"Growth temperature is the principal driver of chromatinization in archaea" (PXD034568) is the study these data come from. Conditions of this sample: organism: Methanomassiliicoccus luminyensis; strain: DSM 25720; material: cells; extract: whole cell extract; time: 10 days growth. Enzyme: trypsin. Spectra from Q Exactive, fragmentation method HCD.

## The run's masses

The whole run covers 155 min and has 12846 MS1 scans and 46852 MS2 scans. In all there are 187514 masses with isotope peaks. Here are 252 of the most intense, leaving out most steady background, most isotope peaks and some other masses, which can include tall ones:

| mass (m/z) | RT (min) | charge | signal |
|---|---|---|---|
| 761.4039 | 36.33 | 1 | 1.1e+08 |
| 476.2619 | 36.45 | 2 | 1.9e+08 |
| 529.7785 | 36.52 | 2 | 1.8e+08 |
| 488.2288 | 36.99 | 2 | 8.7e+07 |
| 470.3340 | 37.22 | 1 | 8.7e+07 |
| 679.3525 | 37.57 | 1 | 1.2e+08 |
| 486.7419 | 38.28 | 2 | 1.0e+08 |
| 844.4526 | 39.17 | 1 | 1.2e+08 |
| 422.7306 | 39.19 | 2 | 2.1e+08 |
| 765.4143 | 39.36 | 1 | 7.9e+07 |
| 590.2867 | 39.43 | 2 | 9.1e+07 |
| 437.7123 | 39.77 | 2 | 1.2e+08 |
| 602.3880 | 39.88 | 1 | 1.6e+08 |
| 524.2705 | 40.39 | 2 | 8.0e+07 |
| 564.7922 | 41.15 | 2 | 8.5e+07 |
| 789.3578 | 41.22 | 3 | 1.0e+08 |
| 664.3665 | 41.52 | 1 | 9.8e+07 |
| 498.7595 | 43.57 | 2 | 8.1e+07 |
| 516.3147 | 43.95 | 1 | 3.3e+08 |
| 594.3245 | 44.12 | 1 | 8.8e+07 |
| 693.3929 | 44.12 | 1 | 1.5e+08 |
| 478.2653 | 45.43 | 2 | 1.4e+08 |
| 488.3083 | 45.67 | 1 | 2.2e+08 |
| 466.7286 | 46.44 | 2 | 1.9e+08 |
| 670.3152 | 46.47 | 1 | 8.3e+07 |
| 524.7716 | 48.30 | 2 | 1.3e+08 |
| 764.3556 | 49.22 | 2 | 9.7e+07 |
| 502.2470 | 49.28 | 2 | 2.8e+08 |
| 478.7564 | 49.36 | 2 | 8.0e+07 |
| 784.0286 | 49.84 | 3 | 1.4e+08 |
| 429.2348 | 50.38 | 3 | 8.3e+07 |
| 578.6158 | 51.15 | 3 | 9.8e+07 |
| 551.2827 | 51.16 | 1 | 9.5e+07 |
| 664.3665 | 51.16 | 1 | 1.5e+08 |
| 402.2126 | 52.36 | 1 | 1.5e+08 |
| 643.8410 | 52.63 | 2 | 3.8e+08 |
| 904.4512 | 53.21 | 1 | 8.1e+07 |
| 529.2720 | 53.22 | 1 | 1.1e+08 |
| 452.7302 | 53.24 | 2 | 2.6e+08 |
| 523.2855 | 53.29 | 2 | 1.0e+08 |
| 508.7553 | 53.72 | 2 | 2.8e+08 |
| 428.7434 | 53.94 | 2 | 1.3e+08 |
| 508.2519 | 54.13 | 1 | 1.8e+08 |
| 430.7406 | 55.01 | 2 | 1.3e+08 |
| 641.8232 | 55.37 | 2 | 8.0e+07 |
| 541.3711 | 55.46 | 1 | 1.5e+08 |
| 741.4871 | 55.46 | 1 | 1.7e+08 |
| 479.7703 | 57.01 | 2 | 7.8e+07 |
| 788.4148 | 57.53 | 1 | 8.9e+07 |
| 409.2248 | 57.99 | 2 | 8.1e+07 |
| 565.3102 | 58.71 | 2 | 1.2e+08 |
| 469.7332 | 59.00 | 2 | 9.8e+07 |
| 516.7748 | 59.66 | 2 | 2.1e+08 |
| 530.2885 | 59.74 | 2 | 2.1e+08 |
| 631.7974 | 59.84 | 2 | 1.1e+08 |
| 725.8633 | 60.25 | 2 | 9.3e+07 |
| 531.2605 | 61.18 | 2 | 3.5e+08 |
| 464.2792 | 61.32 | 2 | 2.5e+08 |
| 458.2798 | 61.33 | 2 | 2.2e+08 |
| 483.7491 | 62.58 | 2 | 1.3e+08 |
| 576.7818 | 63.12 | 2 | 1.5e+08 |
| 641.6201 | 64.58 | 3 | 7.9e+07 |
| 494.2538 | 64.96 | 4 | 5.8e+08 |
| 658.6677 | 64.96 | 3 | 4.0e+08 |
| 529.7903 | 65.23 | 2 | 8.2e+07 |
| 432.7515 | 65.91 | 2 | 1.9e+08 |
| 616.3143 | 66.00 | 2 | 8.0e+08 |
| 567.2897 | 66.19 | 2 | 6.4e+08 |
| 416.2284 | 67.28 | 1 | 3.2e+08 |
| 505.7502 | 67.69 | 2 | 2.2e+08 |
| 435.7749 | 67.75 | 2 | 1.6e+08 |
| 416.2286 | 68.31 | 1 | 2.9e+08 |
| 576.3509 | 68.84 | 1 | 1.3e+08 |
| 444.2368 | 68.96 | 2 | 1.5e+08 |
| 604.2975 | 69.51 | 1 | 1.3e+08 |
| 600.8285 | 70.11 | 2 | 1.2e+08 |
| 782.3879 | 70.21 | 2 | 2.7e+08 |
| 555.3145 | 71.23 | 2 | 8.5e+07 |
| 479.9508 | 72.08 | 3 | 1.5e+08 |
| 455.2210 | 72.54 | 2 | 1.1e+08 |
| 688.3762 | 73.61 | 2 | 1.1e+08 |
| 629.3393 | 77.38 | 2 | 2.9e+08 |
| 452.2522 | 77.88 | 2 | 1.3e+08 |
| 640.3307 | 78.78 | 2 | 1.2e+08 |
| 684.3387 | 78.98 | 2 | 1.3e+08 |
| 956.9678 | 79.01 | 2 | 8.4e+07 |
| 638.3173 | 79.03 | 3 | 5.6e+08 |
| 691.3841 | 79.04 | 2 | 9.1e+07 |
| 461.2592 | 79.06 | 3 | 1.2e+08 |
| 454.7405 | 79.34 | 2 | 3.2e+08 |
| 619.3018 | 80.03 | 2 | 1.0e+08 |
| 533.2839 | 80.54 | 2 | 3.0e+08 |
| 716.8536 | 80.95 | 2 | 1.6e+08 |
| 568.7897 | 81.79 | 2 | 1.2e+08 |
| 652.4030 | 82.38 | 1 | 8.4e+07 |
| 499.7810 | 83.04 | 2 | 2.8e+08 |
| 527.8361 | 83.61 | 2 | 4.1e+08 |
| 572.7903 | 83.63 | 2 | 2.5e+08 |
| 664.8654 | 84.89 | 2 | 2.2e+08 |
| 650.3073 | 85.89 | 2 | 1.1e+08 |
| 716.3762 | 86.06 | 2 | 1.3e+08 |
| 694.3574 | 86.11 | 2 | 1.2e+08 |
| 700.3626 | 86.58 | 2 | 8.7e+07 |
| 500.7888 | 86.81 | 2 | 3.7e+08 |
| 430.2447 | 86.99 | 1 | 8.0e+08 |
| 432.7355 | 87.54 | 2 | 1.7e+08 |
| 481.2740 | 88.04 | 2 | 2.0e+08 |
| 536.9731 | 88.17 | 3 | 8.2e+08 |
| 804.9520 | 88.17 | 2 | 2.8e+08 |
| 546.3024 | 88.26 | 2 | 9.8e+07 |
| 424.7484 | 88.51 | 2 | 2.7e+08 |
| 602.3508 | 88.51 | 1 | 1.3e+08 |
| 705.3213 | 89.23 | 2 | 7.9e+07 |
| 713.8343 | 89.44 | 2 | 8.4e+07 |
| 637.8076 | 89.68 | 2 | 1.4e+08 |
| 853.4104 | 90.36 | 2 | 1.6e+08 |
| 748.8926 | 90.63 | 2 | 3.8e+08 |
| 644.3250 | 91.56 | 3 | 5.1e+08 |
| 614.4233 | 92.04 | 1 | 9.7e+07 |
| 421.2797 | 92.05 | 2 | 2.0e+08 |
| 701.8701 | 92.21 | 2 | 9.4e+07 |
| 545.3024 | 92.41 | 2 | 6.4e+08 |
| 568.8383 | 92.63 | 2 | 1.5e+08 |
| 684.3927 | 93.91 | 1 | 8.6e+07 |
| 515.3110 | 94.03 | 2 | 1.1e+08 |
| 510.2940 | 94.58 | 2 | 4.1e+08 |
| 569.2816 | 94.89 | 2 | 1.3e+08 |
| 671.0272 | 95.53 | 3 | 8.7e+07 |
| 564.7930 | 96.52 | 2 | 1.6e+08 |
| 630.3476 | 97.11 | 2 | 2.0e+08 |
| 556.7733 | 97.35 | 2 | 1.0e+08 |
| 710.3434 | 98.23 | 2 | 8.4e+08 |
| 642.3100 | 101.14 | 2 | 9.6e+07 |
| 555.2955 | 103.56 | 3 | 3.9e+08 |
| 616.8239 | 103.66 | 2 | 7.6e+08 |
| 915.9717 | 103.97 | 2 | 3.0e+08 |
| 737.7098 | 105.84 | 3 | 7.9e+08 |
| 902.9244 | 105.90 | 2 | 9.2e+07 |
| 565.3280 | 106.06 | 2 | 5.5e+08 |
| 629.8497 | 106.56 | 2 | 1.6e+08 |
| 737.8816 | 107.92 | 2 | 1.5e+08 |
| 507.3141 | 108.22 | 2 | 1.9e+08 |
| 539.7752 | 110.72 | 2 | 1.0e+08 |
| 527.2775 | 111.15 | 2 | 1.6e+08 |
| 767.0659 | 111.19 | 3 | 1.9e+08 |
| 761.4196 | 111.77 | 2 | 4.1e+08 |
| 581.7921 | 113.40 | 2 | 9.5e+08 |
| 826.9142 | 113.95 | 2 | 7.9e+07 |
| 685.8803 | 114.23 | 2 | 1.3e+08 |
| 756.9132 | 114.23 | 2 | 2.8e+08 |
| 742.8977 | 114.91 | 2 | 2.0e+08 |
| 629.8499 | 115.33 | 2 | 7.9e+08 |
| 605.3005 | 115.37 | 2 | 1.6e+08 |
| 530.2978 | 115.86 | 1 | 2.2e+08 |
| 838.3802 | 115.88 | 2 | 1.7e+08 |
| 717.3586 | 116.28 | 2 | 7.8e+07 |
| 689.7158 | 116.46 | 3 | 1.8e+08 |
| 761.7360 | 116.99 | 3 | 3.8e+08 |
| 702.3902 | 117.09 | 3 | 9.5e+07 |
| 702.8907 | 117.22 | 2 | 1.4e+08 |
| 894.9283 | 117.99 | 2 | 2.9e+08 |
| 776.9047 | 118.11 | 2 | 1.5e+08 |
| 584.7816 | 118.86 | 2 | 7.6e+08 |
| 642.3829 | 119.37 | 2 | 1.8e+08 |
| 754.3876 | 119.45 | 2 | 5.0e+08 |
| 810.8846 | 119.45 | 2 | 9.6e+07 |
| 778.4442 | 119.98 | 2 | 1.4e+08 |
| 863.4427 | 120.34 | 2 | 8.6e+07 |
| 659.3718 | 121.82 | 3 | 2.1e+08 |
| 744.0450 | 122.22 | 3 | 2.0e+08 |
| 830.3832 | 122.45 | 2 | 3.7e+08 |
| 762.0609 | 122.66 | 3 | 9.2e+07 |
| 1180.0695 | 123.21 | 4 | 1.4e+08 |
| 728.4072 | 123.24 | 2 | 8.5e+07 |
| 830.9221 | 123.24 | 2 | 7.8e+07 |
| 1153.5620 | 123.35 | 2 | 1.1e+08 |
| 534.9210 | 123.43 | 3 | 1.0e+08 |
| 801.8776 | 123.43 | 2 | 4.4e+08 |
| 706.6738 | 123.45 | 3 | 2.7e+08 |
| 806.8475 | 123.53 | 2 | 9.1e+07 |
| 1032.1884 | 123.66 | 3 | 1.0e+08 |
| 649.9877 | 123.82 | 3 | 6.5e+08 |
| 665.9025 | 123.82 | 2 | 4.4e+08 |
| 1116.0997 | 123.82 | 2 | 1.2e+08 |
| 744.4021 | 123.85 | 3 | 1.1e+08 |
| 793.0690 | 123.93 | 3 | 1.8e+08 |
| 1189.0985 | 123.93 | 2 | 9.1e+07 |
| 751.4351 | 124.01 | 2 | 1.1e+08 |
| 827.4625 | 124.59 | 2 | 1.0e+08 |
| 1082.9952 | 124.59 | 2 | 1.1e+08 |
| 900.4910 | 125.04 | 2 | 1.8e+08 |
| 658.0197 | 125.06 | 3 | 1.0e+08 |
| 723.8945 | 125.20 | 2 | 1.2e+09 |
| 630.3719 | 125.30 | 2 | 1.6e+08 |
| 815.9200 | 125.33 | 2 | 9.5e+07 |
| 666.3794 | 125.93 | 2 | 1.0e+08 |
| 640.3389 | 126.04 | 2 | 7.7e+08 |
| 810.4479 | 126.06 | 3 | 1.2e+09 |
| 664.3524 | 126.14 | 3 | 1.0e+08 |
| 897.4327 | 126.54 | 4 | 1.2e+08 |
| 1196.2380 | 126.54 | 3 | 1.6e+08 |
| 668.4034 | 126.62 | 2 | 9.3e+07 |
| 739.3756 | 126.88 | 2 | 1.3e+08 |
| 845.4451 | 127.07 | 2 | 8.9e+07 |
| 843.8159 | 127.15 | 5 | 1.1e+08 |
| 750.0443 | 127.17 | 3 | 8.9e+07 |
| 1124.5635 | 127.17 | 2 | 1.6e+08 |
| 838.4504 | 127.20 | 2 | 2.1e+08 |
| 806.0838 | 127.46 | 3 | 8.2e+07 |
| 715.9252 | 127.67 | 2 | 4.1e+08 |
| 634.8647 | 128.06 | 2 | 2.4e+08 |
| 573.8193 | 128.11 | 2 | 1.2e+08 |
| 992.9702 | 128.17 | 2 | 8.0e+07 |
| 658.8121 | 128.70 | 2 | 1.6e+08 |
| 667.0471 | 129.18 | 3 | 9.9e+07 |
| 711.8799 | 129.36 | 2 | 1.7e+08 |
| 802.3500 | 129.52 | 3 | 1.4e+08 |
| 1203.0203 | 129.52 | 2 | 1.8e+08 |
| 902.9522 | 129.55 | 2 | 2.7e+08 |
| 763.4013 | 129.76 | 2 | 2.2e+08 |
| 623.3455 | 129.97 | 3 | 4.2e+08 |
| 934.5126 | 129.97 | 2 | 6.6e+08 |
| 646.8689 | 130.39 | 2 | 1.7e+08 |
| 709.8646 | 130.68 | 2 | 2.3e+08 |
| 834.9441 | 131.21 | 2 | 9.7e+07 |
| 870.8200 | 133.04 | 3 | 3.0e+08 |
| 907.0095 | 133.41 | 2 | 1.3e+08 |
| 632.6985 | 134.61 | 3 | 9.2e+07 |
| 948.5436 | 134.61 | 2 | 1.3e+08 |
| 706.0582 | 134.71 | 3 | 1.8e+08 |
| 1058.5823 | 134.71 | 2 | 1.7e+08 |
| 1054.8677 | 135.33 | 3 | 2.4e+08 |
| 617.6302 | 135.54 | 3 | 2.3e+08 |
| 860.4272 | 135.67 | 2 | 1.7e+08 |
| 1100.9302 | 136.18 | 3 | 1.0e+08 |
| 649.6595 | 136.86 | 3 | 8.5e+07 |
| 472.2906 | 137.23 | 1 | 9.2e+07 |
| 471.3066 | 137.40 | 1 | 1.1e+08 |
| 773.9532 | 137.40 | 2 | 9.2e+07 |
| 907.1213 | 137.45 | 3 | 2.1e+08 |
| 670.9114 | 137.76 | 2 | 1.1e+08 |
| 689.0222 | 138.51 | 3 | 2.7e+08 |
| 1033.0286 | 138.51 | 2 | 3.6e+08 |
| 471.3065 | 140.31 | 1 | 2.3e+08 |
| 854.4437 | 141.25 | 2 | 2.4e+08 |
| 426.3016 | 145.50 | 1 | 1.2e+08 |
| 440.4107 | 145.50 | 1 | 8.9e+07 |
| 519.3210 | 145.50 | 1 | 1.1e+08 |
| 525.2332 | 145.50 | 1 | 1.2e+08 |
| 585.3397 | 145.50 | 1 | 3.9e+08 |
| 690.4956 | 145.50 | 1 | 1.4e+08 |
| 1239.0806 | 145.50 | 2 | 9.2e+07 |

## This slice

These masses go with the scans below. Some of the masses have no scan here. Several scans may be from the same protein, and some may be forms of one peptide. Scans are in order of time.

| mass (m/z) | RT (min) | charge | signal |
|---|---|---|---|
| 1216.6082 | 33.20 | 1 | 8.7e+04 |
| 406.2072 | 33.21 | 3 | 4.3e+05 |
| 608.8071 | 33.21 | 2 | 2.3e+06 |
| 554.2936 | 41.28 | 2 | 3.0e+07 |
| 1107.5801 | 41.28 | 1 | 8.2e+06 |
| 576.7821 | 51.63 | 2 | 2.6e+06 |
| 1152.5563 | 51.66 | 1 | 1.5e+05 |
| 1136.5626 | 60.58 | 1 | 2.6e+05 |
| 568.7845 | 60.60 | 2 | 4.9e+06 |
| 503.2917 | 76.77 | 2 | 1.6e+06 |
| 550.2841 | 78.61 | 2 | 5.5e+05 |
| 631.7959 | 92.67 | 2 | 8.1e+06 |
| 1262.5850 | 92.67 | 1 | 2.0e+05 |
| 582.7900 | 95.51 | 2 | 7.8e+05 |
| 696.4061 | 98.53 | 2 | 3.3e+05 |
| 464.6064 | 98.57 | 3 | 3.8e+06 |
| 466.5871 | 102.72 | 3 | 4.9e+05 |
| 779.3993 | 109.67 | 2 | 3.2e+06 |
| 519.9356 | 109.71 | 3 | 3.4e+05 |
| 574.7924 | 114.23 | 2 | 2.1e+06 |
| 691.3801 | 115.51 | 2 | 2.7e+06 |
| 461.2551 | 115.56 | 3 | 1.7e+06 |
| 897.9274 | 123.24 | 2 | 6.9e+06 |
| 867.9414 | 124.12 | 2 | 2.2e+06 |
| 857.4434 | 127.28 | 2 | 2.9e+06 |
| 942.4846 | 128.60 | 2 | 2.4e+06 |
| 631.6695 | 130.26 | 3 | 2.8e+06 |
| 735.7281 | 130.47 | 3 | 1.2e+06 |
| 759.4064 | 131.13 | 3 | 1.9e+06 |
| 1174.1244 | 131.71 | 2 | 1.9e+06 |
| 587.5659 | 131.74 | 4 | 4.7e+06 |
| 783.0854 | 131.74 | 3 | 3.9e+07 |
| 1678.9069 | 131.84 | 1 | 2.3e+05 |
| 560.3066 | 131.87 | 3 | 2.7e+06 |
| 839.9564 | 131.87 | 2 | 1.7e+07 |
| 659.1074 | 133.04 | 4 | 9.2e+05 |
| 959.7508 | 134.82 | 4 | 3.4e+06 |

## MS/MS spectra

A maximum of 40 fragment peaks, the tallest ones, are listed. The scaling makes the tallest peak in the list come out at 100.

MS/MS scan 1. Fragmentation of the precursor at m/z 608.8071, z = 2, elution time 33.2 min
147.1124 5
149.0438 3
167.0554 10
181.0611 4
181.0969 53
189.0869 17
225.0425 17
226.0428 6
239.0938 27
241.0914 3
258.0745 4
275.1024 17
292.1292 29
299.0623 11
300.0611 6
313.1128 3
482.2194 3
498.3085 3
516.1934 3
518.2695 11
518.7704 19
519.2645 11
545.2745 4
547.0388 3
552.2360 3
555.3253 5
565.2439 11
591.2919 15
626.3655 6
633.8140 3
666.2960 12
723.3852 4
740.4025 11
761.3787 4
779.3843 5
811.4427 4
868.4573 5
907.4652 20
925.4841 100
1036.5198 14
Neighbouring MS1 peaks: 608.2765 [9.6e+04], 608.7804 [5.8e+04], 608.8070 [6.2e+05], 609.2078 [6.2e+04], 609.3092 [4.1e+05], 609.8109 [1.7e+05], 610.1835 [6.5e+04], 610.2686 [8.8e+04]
Candidates, best first:
1) YQGGANAGHTIK (firm)
Protein: Adenylosuccinate synthetase (purA, R9T7D2, Methanomassiliicoccus intestinalis)
Identified fragments: 147.1124 (y1), 498.3085 (y4), 555.3253 (y5), 626.3655 (y6), 740.4025 (y7), 811.4427 (y8), 868.4573 (y9), 925.4841 (y10), 292.1292 (b2), 723.3852 (y7-NH3), 907.4652 (y10-H2O), 1036.5198 (y11-NH3), 518.2695 (y11-H2O++), 518.7704 (y11-NH3++), 275.1024 (b2-NH3)

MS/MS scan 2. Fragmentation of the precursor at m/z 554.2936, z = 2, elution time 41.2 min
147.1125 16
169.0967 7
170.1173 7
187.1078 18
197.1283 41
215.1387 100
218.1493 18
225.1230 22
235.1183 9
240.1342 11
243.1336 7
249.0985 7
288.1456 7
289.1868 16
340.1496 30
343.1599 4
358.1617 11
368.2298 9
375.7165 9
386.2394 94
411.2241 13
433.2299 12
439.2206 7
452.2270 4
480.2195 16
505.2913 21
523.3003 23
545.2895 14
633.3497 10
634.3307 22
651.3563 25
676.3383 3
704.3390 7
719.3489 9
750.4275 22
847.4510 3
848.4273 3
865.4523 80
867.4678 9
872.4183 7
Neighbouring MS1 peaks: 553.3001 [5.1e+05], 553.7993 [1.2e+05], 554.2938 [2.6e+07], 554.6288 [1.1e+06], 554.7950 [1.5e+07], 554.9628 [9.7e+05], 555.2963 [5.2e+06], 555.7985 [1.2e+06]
Candidates, best first:
1) EIDVQHPAAK (firm)
Protein: Thermosome subunit (MMINT_10840, R9T9S8, Methanomassiliicoccus intestinalis)
Identified fragments: 147.1125 (y1), 218.1493 (y2), 289.1868 (y3), 386.2394 (y4), 523.3003 (y5), 651.3563 (y6), 750.4275 (y7), 375.7165 (y7++), 865.4523 (y8), 433.2299 (y8++), 243.1336 (b2), 358.1617 (b3), 368.2298 (y4-H2O), 634.3307 (y6-NH3), 848.4273 (y8-NH3), 225.1230 (b2-H2O), 340.1496 (b3-H2O), 439.2206 (b4-H2O), 704.3390 (b6-H2O), 872.4183 (b8-H2O), 215.1387 (a2), 545.2895 (prec-H2O++), 169.0967 (internal-PA), 235.1183 (internal-HP), 240.1342 (internal-PAA), 343.1599 (internal-DVQ), 480.2195 (internal-DVQH)

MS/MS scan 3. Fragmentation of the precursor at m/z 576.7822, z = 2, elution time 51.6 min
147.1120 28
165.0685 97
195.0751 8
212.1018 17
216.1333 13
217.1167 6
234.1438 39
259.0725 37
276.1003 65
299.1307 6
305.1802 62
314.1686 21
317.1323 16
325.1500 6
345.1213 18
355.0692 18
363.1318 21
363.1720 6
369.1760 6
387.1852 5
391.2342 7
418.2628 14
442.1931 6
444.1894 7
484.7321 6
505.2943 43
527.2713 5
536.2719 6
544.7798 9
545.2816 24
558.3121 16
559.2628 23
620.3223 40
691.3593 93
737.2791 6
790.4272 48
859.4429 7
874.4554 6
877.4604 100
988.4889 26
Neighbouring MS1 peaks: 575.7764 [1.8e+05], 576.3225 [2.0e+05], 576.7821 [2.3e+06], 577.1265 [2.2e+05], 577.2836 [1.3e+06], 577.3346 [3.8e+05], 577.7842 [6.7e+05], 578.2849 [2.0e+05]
Candidates, best first:
1) M(+15.99)QSVADSIASK (firm)
Protein: 4Fe-4S ferredoxin (A3207_03400, A0A8J8PBC4, Candidatus Methanomassiliicoccus)
Identified fragments: 147.1120 (y1), 234.1438 (y2), 305.1802 (y3), 418.2628 (y4), 505.2943 (y5), 620.3223 (y6), 691.3593 (y7), 790.4272 (y8), 877.4604 (y9), 276.1003 (b2), 363.1318 (b3), 216.1333 (y2-H2O), 217.1167 (y2-NH3), 859.4429 (y9-H2O), 988.4889 (y10-NH3), 212.1018 (b2-CH4SO), 259.0725 (b2-NH3), 345.1213 (b3-H2O), 444.1894 (b4-H2O), 544.7798 (prec-CH4SO++), 387.1852 (internal-ADSI)

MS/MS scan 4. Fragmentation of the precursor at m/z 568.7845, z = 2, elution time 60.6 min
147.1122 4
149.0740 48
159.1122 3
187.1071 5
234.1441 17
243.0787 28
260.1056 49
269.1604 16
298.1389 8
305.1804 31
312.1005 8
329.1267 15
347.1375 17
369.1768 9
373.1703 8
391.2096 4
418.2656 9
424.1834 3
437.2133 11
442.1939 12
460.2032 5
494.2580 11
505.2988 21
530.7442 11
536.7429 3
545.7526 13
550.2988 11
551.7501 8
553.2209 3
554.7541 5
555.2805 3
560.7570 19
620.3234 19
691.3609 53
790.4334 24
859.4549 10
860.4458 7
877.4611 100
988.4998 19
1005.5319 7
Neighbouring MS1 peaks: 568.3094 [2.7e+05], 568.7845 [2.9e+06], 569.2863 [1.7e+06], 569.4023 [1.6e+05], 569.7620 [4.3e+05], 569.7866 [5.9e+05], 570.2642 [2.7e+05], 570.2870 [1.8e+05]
Against scan 3, this peptide measures about 16.00 Da lighter. Shared peaks include scan 3's y2, y3, y4, y5, y6, y7, y8 and y9. Shifted by that mass: scan 3's b2 to 260.1056, b3 to 347.1375.
Candidates, best first:
1) MQSVADSIASK (firm)
Protein: 4Fe-4S ferredoxin (A3207_03400, A0A8J8PBC4, Candidatus Methanomassiliicoccus)
Identified fragments: 147.1122 (y1), 234.1441 (y2), 305.1804 (y3), 418.2656 (y4), 505.2988 (y5), 620.3234 (y6), 691.3609 (y7), 790.4334 (y8), 877.4611 (y9), 260.1056 (b2), 347.1375 (b3), 859.4549 (y9-H2O), 988.4998 (y10-NH3), 494.2580 (y10-H2O++), 243.0787 (b2-NH3), 329.1267 (b3-H2O), 159.1122 (internal-SV-CO), 187.1071 (internal-SV), 373.1703 (internal-SVAD)

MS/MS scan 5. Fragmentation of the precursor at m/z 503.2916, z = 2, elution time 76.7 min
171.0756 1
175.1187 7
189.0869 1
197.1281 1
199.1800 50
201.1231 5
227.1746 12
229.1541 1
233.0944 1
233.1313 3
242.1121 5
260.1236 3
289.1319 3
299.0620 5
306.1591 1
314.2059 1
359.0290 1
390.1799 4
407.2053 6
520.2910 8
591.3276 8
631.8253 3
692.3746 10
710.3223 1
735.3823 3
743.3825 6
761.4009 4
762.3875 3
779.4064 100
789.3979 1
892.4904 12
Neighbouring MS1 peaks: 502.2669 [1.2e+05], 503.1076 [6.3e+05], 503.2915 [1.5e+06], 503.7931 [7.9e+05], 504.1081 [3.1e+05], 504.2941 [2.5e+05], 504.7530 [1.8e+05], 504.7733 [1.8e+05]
Candidates, best first:
1) IISTAITMR (firm)
Protein: 4Fe-4S ferredoxin (A3207_03400, A0A8J8PBC4, Candidatus Methanomassiliicoccus)
Identified fragments: 175.1187 (y1), 306.1591 (y2), 407.2053 (y3), 520.2910 (y4), 591.3276 (y5), 692.3746 (y6), 779.4064 (y7), 892.4904 (y8), 227.1746 (b2), 314.2059 (b3), 289.1319 (y2-NH3), 390.1799 (y3-NH3), 761.4009 (y7-H2O), 762.3875 (y7-NH3), 199.1800 (a2), 171.0756 (internal-ST-H2O), 189.0869 (internal-ST), 201.1231 (internal-IS), 233.0944 (internal-TM), 242.1121 (internal-STA-H2O), 260.1236 (internal-STA)

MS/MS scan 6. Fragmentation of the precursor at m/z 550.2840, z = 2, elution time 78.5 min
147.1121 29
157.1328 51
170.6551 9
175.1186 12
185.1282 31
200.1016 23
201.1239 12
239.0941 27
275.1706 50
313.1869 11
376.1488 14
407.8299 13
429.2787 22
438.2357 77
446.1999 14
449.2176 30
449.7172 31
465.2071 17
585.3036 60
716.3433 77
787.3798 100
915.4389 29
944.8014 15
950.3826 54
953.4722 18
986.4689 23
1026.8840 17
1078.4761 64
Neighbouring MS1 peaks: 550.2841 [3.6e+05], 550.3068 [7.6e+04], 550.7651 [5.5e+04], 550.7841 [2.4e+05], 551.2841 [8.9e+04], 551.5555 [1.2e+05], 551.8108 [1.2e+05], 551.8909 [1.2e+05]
Candidates, best first:
1) LAQAMFYGAK (firm)
Protein: Threonine synthase (MMINT_15300, R9T7B1, Methanomassiliicoccus intestinalis)
Identified fragments: 147.1121 (y1), 275.1706 (y3), 438.2357 (y4), 585.3036 (y5), 716.3433 (y6), 787.3798 (y7), 915.4389 (y8), 986.4689 (y9), 185.1282 (b2), 313.1869 (b3), 201.1239 (y2-NH3), 157.1328 (a2), 200.1016 (internal-AQ)

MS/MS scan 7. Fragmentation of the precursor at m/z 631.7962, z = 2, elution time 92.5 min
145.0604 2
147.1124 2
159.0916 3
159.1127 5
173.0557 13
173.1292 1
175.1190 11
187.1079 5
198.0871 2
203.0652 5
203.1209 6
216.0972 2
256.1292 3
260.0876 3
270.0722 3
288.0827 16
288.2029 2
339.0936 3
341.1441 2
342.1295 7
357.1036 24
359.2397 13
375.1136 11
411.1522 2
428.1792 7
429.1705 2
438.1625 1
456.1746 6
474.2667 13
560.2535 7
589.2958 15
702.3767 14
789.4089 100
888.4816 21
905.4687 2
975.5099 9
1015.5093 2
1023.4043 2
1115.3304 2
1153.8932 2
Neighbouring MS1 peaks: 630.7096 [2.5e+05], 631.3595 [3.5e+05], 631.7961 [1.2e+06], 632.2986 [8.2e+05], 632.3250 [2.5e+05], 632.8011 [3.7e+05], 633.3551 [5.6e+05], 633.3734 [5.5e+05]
Candidates, best first:
1) DGDSVSIDDAIR (firm)
Protein: Putative transcriptional regulator with CopG/Arc/MetJ DNA-binding domain and metal-binding domain (MMINT_19000, U5Q222, Methanomassiliicoccus intestinalis)
Identified fragments: 175.1190 (y1), 288.2029 (y2), 359.2397 (y3), 474.2667 (y4), 589.2958 (y5), 702.3767 (y6), 789.4089 (y7), 888.4816 (y8), 975.5099 (y9), 173.0557 (b2), 288.0827 (b3), 375.1136 (b4), 270.0722 (b3-H2O), 357.1036 (b4-H2O), 456.1746 (b5-H2O), 145.0604 (a2), 260.0876 (a3), 159.1127 (internal-SV-CO), 187.1079 (internal-SV), 203.0652 (internal-DS)

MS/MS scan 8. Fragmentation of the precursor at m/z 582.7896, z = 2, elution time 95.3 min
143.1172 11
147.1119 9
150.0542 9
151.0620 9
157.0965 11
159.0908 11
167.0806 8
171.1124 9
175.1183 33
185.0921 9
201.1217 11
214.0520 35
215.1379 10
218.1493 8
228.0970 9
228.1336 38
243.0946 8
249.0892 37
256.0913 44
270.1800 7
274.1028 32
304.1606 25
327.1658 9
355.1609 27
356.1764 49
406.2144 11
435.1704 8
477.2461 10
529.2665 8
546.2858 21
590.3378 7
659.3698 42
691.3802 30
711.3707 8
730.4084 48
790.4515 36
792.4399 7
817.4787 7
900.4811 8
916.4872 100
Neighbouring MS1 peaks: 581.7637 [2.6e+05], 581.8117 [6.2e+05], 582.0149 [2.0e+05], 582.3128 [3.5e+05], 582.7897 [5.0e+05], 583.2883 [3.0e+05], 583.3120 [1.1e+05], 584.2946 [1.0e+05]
Candidates, best first:
1) TM(+15.99)WAILEER (firm)
Protein: Uncharacterized protein (TVG0323462, Q97BY9, Thermoplasma volcanium)
Identified fragments: 175.1183 (y1), 304.1606 (y2), 546.2858 (y4), 659.3698 (y5), 730.4084 (y6), 916.4872 (y7), 249.0892 (b2), 435.1704 (b3), 185.0921 (b2-CH4SO), 159.0908 (imm(W))

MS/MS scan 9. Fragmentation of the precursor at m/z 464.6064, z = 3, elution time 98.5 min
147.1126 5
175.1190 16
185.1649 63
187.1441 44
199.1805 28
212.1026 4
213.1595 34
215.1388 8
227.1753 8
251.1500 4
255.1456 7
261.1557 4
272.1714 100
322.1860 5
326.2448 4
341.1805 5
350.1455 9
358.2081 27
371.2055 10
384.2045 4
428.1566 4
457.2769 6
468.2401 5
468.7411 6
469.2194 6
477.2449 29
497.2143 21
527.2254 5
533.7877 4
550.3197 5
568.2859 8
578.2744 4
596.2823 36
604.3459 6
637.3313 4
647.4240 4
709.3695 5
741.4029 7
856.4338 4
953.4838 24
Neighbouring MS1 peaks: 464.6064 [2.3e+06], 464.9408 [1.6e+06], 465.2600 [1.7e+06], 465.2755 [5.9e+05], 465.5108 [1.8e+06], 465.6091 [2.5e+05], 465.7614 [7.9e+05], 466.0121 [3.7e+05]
Candidates, best first:
1) IVLIPDHFVPNK (firm)
Protein: 3-isopropylmalate dehydratase large subunit (leuC, R9T7J3, Methanomassiliicoccus intestinalis)
Identified fragments: 147.1126 (y1), 261.1557 (y2), 358.2081 (y3), 457.2769 (y4), 604.3459 (y5), 741.4029 (y6), 371.2055 (y6++), 856.4338 (y7), 953.4838 (y8), 477.2449 (y8++), 533.7877 (y9++), 213.1595 (b2), 326.2448 (b3), 341.1805 (y3-NH3), 468.2401 (y8-H2O++), 185.1649 (a2), 199.1805 (internal-LI-CO), 212.1026 (internal-PN), 227.1753 (internal-LI), 350.1455 (internal-PDH), 384.2045 (internal-HFV), 497.2143 (internal-PDHF), 596.2823 (internal-PDHFV), 468.7411 (y8-H2O++ 13C)

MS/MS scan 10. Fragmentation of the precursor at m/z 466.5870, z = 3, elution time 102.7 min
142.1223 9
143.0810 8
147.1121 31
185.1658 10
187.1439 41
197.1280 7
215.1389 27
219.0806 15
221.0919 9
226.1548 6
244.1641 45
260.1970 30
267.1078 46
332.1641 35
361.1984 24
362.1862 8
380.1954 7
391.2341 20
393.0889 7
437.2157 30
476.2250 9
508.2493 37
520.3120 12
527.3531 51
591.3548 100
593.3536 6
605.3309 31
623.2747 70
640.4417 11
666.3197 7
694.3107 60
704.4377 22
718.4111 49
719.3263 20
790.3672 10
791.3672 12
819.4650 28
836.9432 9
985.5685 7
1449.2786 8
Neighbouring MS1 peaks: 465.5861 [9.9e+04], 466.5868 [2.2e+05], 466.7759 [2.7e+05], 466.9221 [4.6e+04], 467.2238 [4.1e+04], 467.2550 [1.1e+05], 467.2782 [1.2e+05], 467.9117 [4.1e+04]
Candidates, best first:
1) HEIGADALAM(+15.99)IIK (firm)
Protein: 4Fe-4S ferredoxin (A3207_03400, A0A8J8PBC4, Candidatus Methanomassiliicoccus)
Identified fragments: 147.1121 (y1), 260.1970 (y2), 187.1439 (y3++), 520.3120 (y4), 591.3548 (y5), 704.4377 (y6), 267.1078 (b2), 380.1954 (b3), 437.2157 (b4), 508.2493 (b5), 623.2747 (b6), 694.3107 (b7), 527.3531 (y5-CH4SO), 640.4417 (y6-CH4SO), 362.1862 (b3-H2O), 666.3197 (a7), 219.0806 (internal-AM(+15.99)), 332.1641 (internal-LAM(+15.99))

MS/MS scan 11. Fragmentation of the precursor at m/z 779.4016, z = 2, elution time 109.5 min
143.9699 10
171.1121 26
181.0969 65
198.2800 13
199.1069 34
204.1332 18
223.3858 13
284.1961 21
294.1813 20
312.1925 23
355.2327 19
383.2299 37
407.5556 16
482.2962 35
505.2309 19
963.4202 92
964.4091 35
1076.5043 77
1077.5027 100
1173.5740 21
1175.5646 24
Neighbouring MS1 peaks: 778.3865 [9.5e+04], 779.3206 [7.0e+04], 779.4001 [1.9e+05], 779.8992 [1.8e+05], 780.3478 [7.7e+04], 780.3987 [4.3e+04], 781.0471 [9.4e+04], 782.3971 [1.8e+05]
Candidates, best first:
1) PTLAVIGSQWGDEGK (firm)
Protein: Adenylosuccinate synthetase (purA, R9T7D2, Methanomassiliicoccus intestinalis)
Identified fragments: 204.1332 (y2), 505.2309 (y5), 963.4202 (y9), 1076.5043 (y10), 1175.5646 (y11), 199.1069 (b2), 312.1925 (b3), 383.2299 (b4), 482.2962 (b5), 181.0969 (b2-H2O), 294.1813 (b3-H2O), 171.1121 (a2), 284.1961 (a3), 355.2327 (a4), 1077.5027 (y10 13C)

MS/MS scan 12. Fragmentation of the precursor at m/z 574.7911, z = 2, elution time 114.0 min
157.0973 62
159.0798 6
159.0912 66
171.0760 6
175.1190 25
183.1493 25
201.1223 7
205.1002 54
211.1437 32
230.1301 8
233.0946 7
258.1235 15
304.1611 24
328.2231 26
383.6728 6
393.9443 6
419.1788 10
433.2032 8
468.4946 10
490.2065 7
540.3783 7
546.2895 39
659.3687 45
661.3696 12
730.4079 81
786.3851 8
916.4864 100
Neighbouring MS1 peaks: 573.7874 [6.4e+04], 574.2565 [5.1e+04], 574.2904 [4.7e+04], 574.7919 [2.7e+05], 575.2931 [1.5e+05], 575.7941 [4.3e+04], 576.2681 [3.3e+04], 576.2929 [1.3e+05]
Against scan 8, this peptide measures about 16.00 Da lighter. Shared peaks include that scan's y1, y2, y4, y5, y6 and y7. Shifted by that mass: that scan's b2 to 233.0946, b3 to 419.1788.
Candidates, best first:
1) TMWAILEER (firm)
Protein: Uncharacterized protein (TVG0323462, Q97BY9, Thermoplasma volcanium)
Identified fragments: 175.1190 (y1), 304.1611 (y2), 433.2032 (y3), 546.2895 (y4), 659.3687 (y5), 730.4079 (y6), 916.4864 (y7), 233.0946 (b2), 419.1788 (b3), 490.2065 (b4), 205.1002 (a2), 230.1301 (internal-WA-CO), 258.1235 (internal-WA), 159.0912 (imm(W))

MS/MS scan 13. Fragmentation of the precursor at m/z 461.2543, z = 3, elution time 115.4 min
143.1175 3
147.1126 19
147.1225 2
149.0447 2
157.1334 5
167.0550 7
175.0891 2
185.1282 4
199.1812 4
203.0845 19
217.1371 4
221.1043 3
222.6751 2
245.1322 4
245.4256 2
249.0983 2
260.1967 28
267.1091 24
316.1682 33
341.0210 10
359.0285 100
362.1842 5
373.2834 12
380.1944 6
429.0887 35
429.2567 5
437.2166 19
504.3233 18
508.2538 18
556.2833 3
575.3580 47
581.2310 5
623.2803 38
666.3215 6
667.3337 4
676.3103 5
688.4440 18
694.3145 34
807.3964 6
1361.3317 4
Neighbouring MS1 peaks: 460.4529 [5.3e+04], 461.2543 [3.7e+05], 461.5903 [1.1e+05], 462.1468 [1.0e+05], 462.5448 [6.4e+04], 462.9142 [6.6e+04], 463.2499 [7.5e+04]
Against scan 10, the neutral mass is about 16.00 Da lighter. Shared peaks include that scan's b2, b3, b4, b5, b6, b7, y1 and y2. Moved by the same mass: that scan's y4 to 504.3233, y5 to 575.3580, y6 to 688.4440.
Candidates, best first:
1) HEIGADALAMIIK (firm)
Protein: 4Fe-4S ferredoxin (A3207_03400, A0A8J8PBC4, Candidatus Methanomassiliicoccus)
Identified fragments: 147.1126 (y1), 260.1967 (y2), 373.2834 (y3), 504.3233 (y4), 575.3580 (y5), 688.4440 (y6), 267.1091 (b2), 380.1944 (b3), 437.2166 (b4), 508.2538 (b5), 623.2803 (b6), 694.3145 (b7), 807.3964 (b8), 249.0983 (b2-H2O), 362.1842 (b3-H2O), 676.3103 (b7-H2O), 666.3215 (a7), 157.1334 (internal-AL-CO), 175.0891 (internal-AM-CO), 185.1282 (internal-AL), 203.0845 (internal-AM), 217.1371 (internal-MI-CO), 245.1322 (internal-MI), 316.1682 (internal-LAM), 429.2567 (internal-LAMI)

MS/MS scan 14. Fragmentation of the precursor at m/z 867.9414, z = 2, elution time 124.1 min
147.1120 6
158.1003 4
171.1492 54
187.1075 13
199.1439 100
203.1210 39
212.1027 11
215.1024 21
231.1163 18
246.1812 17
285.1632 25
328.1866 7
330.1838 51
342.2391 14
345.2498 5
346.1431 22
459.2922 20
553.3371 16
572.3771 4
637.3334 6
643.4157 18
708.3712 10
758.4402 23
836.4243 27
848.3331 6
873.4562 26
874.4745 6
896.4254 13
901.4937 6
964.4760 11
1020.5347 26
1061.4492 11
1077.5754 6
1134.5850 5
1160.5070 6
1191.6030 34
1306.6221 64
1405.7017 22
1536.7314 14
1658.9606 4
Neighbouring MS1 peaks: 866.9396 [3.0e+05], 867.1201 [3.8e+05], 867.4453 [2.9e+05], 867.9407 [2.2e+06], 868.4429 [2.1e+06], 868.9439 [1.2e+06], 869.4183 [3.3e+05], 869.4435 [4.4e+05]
Candidates, best first:
1) VVMVN(+0.98)GNFDDALNVVK (firm)
Protein: Threonine synthase (MMINT_15300, R9T7B1, Methanomassiliicoccus intestinalis)
Identified fragments: 147.1120 (y1), 246.1812 (y2), 345.2498 (y3), 459.2922 (y4), 572.3771 (y5), 643.4157 (y6), 758.4402 (y7), 873.4562 (y8), 1020.5347 (y9), 1134.5850 (y10), 1191.6030 (y11), 1306.6221 (y12), 1405.7017 (y13), 1536.7314 (y14), 199.1439 (b2), 330.1838 (b3), 171.1492 (a2), 187.1075 (internal-VN(+0.98)-CO), 203.1210 (internal-VM-CO), 215.1024 (internal-VN(+0.98)), 231.1163 (internal-VM), 346.1431 (internal-MVN(+0.98))

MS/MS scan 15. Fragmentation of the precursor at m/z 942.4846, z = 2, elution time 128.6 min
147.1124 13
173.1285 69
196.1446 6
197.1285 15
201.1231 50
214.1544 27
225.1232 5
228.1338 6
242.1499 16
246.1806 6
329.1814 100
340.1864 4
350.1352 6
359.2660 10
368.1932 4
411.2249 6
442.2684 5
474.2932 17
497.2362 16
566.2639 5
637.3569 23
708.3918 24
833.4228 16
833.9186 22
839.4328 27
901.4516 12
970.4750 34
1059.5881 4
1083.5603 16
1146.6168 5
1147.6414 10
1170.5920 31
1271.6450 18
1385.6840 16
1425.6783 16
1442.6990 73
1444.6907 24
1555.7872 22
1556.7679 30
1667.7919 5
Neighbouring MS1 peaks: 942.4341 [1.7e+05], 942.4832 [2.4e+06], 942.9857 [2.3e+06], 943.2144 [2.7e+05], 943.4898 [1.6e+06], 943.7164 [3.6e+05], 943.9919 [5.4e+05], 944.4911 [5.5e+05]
Candidates, best first:
1) TVQIGNTSLMMAYDLVK (firm)
Protein: 4Fe-4S ferredoxin (A3207_03400, A0A8J8PBC4, Candidatus Methanomassiliicoccus)
Identified fragments: 147.1124 (y1), 246.1806 (y2), 359.2660 (y3), 474.2932 (y4), 637.3569 (y5), 708.3918 (y6), 839.4328 (y7), 970.4750 (y8), 1083.5603 (y9), 1170.5920 (y10), 1271.6450 (y11), 1385.6840 (y12), 1442.6990 (y13), 1555.7872 (y14), 201.1231 (b2), 329.1814 (b3), 442.2684 (b4), 1425.6783 (y13-NH3), 833.4228 (y15-H2O++), 833.9186 (y15-NH3++), 173.1285 (a2), 214.1544 (internal-QI-CO), 228.1338 (internal-VQ), 242.1499 (internal-QI), 350.1352 (internal-AYD)

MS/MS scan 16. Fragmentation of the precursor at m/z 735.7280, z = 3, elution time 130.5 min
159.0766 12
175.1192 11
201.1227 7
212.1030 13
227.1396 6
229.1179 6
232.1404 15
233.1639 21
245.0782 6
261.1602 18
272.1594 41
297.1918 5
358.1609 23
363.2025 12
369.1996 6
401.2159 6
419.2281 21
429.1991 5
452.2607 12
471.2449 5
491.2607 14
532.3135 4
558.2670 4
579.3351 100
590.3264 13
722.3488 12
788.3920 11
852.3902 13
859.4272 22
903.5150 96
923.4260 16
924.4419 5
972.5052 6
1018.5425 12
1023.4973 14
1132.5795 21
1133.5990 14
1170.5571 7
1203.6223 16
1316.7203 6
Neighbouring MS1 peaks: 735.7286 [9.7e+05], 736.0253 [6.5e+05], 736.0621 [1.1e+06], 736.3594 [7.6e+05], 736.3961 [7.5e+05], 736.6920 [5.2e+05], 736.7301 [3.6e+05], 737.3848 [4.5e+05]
Candidates, best first:
1) SAIFILDELANDPNIPLHGR (firm)
Protein: UPF0147 protein MMINT_16370 (MMINT_16370, R9T8A0, Methanomassiliicoccus intestinalis)
Identified fragments: 175.1192 (y1), 232.1404 (y2), 369.1996 (y3), 579.3351 (y5), 903.5150 (y8), 452.2607 (y8++), 1018.5425 (y9), 1132.5795 (y10), 1203.6223 (y11), 159.0766 (b2), 272.1594 (b3), 419.2281 (b4), 532.3135 (b5), 401.2159 (b4-H2O), 201.1227 (internal-LD-CO), 212.1030 (internal-PN), 229.1179 (internal-LD), 233.1639 (internal-IF-CO), 245.0782 (internal-DE), 261.1602 (internal-IF), 358.1609 (internal-LDE), 429.1991 (internal-DELA), 471.2449 (internal-ILDE)

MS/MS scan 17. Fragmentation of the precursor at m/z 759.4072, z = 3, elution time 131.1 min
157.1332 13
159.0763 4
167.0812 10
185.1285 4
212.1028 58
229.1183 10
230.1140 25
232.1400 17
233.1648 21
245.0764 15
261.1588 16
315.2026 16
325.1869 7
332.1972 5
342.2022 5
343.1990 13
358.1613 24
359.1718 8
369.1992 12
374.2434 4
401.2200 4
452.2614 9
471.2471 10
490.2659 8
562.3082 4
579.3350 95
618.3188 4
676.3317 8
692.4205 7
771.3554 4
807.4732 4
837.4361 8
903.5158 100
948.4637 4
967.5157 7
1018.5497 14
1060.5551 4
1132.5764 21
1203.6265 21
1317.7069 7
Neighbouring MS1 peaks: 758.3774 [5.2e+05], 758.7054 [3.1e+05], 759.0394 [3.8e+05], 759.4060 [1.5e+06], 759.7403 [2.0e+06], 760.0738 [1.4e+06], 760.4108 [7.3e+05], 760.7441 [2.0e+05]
Against scan 16, this peptide measures about 71.04 Da heavier. Shared peaks include that scan's y2, y3, y5, y8, y8++, y9, y10 and y11. Shifted by that mass: scan 16's b2 to 230.1140 (b3 here), b3 to 343.1990 (b4 here), b4 to 490.2659 (b5 here).
Candidates, best first:
1) ASAIFILDELANDPNIPLHGR (firm)
Protein: UPF0147 protein MMINT_16370 (MMINT_16370, R9T8A0, Methanomassiliicoccus intestinalis)
Identified fragments: 232.1400 (y2), 369.1992 (y3), 579.3350 (y5), 692.4205 (y6), 903.5158 (y8), 452.2614 (y8++), 1018.5497 (y9), 1132.5764 (y10), 1203.6265 (y11), 837.4361 (y15++), 967.5157 (y17++), 159.0763 (b2), 230.1140 (b3), 343.1990 (b4), 490.2659 (b5), 562.3082 (y5-NH3), 212.1028 (b3-H2O), 325.1869 (b4-H2O), 315.2026 (a4), 157.1332 (internal-AI-CO), 185.1285 (internal-AI), 229.1183 (internal-LD), 233.1648 (internal-IF-CO), 245.0764 (internal-DE), 261.1588 (internal-IF), 332.1972 (internal-AIF), 342.2022 (internal-ILD), 358.1613 (internal-LDE), 374.2434 (internal-IFI), 471.2471 (internal-ILDE)

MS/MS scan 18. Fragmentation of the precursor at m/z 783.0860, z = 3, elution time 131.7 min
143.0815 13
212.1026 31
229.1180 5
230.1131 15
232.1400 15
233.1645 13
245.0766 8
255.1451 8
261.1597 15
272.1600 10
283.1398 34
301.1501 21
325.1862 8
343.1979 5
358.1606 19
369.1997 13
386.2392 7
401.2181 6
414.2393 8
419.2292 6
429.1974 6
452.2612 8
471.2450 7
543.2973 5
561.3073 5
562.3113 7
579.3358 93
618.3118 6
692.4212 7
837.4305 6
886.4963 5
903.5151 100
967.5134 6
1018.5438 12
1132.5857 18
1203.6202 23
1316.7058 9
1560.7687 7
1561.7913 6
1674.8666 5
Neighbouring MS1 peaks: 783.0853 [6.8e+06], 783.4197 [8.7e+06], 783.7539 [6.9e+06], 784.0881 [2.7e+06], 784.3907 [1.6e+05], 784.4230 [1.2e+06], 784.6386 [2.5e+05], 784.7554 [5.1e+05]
Compared with scan 17, this peptide measures about 71.04 Da heavier. Shared peaks include scan 17's y6, y8, y8++, y9, y10, y11, y15++ and y17++. Shifted by that mass: scan 17's b2 to 230.1131 (b3 here), b3 to 301.1501 (b4 here), b5 to 561.3073 (b6 here).
Candidates, best first:
1) AASAIFILDELANDPNIPLHGR (firm)
Protein: UPF0147 protein MMINT_16370 (MMINT_16370, R9T8A0, Methanomassiliicoccus intestinalis)
Identified fragments: 232.1400 (y2), 369.1997 (y3), 579.3358 (y5), 692.4212 (y6), 903.5151 (y8), 452.2612 (y8++), 1018.5438 (y9), 1132.5857 (y10), 1203.6202 (y11), 1316.7058 (y12), 1560.7687 (y14), 837.4305 (y15++), 967.5134 (y17++), 143.0815 (b2), 230.1131 (b3), 301.1501 (b4), 561.3073 (b6), 562.3113 (y5-NH3), 886.4963 (y8-NH3), 212.1026 (b3-H2O), 283.1398 (b4-H2O), 543.2973 (b6-H2O), 229.1180 (internal-LD), 233.1645 (internal-IF-CO), 245.0766 (internal-DE), 261.1597 (internal-IF), 272.1600 (internal-SAI), 325.1862 (internal-PNI), 343.1979 (internal-ASAI), 358.1606 (internal-LDE), 419.2292 (internal-SAIF), 429.1974 (internal-DELA), 471.2450 (internal-ILDE)

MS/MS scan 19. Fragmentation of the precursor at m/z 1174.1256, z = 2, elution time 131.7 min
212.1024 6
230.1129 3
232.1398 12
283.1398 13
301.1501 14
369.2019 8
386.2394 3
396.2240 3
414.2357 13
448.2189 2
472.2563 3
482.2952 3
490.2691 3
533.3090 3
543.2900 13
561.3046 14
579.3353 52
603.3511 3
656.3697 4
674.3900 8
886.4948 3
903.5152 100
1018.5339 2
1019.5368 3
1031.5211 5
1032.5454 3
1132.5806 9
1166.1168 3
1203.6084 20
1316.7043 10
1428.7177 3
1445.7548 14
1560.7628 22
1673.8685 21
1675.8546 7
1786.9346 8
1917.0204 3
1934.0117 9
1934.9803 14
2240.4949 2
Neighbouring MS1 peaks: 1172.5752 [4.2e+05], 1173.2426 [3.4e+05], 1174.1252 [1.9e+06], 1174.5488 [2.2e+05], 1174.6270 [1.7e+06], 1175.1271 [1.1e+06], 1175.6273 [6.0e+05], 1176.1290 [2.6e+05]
The same neutral mass as scan 18, at another charge and at about the same time. The peaks in common include scan 18's y3, y5, y8, y9, y10, y11, y12 and y14.
Candidates, best first:
1) AASAIFILDELANDPNIPLHGR (firm)
Protein: UPF0147 protein MMINT_16370 (MMINT_16370, R9T8A0, Methanomassiliicoccus intestinalis)
Identified fragments: 232.1398 (y2), 369.2019 (y3), 579.3353 (y5), 903.5152 (y8), 1018.5339 (y9), 1132.5806 (y10), 1203.6084 (y11), 1316.7043 (y12), 1445.7548 (y13), 1560.7628 (y14), 1673.8685 (y15), 1786.9346 (y16), 1934.0117 (y17), 230.1129 (b3), 301.1501 (b4), 414.2357 (b5), 561.3046 (b6), 674.3900 (b7), 1031.5211 (b10), 886.4948 (y8-NH3), 1428.7177 (y13-NH3), 1917.0204 (y17-NH3), 212.1024 (b3-H2O), 283.1398 (b4-H2O), 396.2240 (b5-H2O), 543.2900 (b6-H2O), 656.3697 (b7-H2O), 386.2394 (a5), 533.3090 (a6), 1019.5368 (y9 13C)

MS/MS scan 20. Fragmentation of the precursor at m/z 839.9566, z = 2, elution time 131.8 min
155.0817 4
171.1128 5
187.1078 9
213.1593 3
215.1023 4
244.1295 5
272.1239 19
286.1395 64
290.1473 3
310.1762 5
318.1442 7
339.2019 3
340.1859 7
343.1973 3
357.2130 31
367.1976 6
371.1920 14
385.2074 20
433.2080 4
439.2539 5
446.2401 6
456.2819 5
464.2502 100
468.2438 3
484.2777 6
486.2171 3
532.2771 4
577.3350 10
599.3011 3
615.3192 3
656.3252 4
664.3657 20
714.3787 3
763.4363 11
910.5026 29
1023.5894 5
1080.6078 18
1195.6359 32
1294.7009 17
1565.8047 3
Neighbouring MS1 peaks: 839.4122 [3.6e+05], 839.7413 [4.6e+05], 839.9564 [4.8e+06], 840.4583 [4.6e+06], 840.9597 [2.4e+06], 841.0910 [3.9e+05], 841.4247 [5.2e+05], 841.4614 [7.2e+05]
Candidates, best first:
1) IGDVVDGIFVSLPGYK (firm)
Protein: Small ribosomal subunit protein eS6 (rps6e, R9T8X7, Methanomassiliicoccus intestinalis)
Identified fragments: 310.1762 (y2), 367.1976 (y3), 464.2502 (y4), 577.3350 (y5), 664.3657 (y6), 763.4363 (y7), 910.5026 (y8), 1023.5894 (y9), 1080.6078 (y10), 1195.6359 (y11), 1294.7009 (y12), 171.1128 (b2), 286.1395 (b3), 385.2074 (b4), 484.2777 (b5), 599.3011 (b6), 656.3252 (b7), 446.2401 (y4-H2O), 357.2130 (a4), 456.2819 (a5), 155.0817 (internal-PG), 187.1078 (internal-VS), 215.1023 (internal-DV), 272.1239 (internal-GDV), 318.1442 (internal-PGY), 371.1920 (internal-GDVV), 433.2080 (internal-DGIF)

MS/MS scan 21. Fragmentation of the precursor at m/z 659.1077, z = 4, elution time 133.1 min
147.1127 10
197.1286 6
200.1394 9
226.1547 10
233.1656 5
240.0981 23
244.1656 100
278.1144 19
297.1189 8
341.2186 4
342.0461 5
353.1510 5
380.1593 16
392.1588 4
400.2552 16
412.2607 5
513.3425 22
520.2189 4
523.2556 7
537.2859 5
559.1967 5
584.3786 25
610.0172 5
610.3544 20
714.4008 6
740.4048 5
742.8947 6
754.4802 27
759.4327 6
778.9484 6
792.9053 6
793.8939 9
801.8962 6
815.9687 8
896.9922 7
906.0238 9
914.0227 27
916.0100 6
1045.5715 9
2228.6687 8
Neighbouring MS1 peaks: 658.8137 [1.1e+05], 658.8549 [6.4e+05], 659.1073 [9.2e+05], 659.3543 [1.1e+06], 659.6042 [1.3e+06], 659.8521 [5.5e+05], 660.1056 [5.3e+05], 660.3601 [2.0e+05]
Candidates, best first: no reliable match

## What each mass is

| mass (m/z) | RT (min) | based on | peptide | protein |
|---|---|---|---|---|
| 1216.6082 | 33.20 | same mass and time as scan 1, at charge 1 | YQGGANAGHTIK | purA |
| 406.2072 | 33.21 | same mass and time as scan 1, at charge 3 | YQGGANAGHTIK | purA |
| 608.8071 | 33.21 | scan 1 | YQGGANAGHTIK | purA |
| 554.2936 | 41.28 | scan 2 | EIDVQHPAAK | Thermosome subunit (R9T9S8) |
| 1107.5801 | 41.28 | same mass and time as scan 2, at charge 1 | EIDVQHPAAK | Thermosome subunit (R9T9S8) |
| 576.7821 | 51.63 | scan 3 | M(+15.99)QSVADSIASK | 4Fe-4S ferredoxin (A0A8J8PBC4) |
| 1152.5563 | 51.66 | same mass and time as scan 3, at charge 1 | M(+15.99)QSVADSIASK | 4Fe-4S ferredoxin (A0A8J8PBC4) |
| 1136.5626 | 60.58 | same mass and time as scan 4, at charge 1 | MQSVADSIASK | 4Fe-4S ferredoxin (A0A8J8PBC4) |
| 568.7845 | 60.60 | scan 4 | MQSVADSIASK | 4Fe-4S ferredoxin (A0A8J8PBC4) |
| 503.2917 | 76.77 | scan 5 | IISTAITMR | 4Fe-4S ferredoxin (A0A8J8PBC4) |
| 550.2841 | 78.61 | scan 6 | LAQAMFYGAK | Threonine synthase (R9T7B1) |
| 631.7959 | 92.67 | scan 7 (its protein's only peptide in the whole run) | DGDSVSIDDAIR | Putative transcriptional regulator with CopG/Arc/MetJ DNA-binding domain and metal-binding domain (U5Q222) (rests on one peptide) |
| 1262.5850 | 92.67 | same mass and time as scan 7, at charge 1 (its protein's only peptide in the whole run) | DGDSVSIDDAIR | Putative transcriptional regulator with CopG/Arc/MetJ DNA-binding domain and metal-binding domain (U5Q222) (rests on one peptide) |
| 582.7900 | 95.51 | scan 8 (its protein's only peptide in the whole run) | TM(+15.99)WAILEER | Uncharacterized protein (Q97BY9) (rests on one peptide) |
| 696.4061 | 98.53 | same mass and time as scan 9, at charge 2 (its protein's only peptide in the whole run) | IVLIPDHFVPNK | leuC (rests on one peptide) |
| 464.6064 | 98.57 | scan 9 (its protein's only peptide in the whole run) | IVLIPDHFVPNK | leuC (rests on one peptide) |
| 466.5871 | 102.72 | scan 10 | HEIGADALAM(+15.99)IIK | 4Fe-4S ferredoxin (A0A8J8PBC4) |
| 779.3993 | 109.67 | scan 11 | PTLAVIGSQWGDEGK | purA |
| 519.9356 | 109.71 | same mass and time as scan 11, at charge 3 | PTLAVIGSQWGDEGK | purA |
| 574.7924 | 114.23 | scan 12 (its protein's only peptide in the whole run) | TMWAILEER | Uncharacterized protein (Q97BY9) (rests on one peptide) |
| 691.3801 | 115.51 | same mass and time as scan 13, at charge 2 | HEIGADALAMIIK | 4Fe-4S ferredoxin (A0A8J8PBC4) |
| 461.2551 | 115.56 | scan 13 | HEIGADALAMIIK | 4Fe-4S ferredoxin (A0A8J8PBC4) |
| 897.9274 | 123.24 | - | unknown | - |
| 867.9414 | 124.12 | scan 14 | VVMVN(+0.98)GNFDDALNVVK | Threonine synthase (R9T7B1) |
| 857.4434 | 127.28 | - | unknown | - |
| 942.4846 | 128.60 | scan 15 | TVQIGNTSLMMAYDLVK | 4Fe-4S ferredoxin (A0A8J8PBC4) |
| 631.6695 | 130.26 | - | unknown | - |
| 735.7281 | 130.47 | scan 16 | SAIFILDELANDPNIPLHGR | UPF0147 protein MMINT_16370 (R9T8A0) |
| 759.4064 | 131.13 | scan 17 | ASAIFILDELANDPNIPLHGR | UPF0147 protein MMINT_16370 (R9T8A0) |
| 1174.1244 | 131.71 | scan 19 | AASAIFILDELANDPNIPLHGR | UPF0147 protein MMINT_16370 (R9T8A0) |
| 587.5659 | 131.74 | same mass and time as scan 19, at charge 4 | AASAIFILDELANDPNIPLHGR | UPF0147 protein MMINT_16370 (R9T8A0) |
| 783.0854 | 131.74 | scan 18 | AASAIFILDELANDPNIPLHGR | UPF0147 protein MMINT_16370 (R9T8A0) |
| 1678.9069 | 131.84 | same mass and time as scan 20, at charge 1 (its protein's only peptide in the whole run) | IGDVVDGIFVSLPGYK | rps6e (rests on one peptide) |
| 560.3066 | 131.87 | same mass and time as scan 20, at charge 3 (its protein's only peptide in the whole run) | IGDVVDGIFVSLPGYK | rps6e (rests on one peptide) |
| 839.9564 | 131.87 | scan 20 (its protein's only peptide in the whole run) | IGDVVDGIFVSLPGYK | rps6e (rests on one peptide) |
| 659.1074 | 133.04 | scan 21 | unknown | - |
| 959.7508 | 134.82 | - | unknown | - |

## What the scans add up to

- Scans 1 and 11: 2 peptides of Adenylosuccinate synthetase (purA, R9T7D2, Methanomassiliicoccus intestinalis). These scans cover residues 2-16 and 33-44 of its 433 residues.
- Scans 3, 4, 5, 10, 13 and 15: 4 peptides of 4Fe-4S ferredoxin (A3207_03400, A0A8J8PBC4, Candidatus Methanomassiliicoccus). These scans cover residues 27-35, 150-162, 366-382 and 390-400 of its 545 residues.
- Scans 6 and 14: 2 peptides of Threonine synthase (MMINT_15300, R9T7B1, Methanomassiliicoccus intestinalis). These scans cover residues 159-184 of its 400 residues.
- Scans 16, 17, 18 and 19: 3 peptides of UPF0147 protein MMINT_16370 (MMINT_16370, R9T8A0, Methanomassiliicoccus intestinalis). These scans cover residues 49-70 of its 84 residues.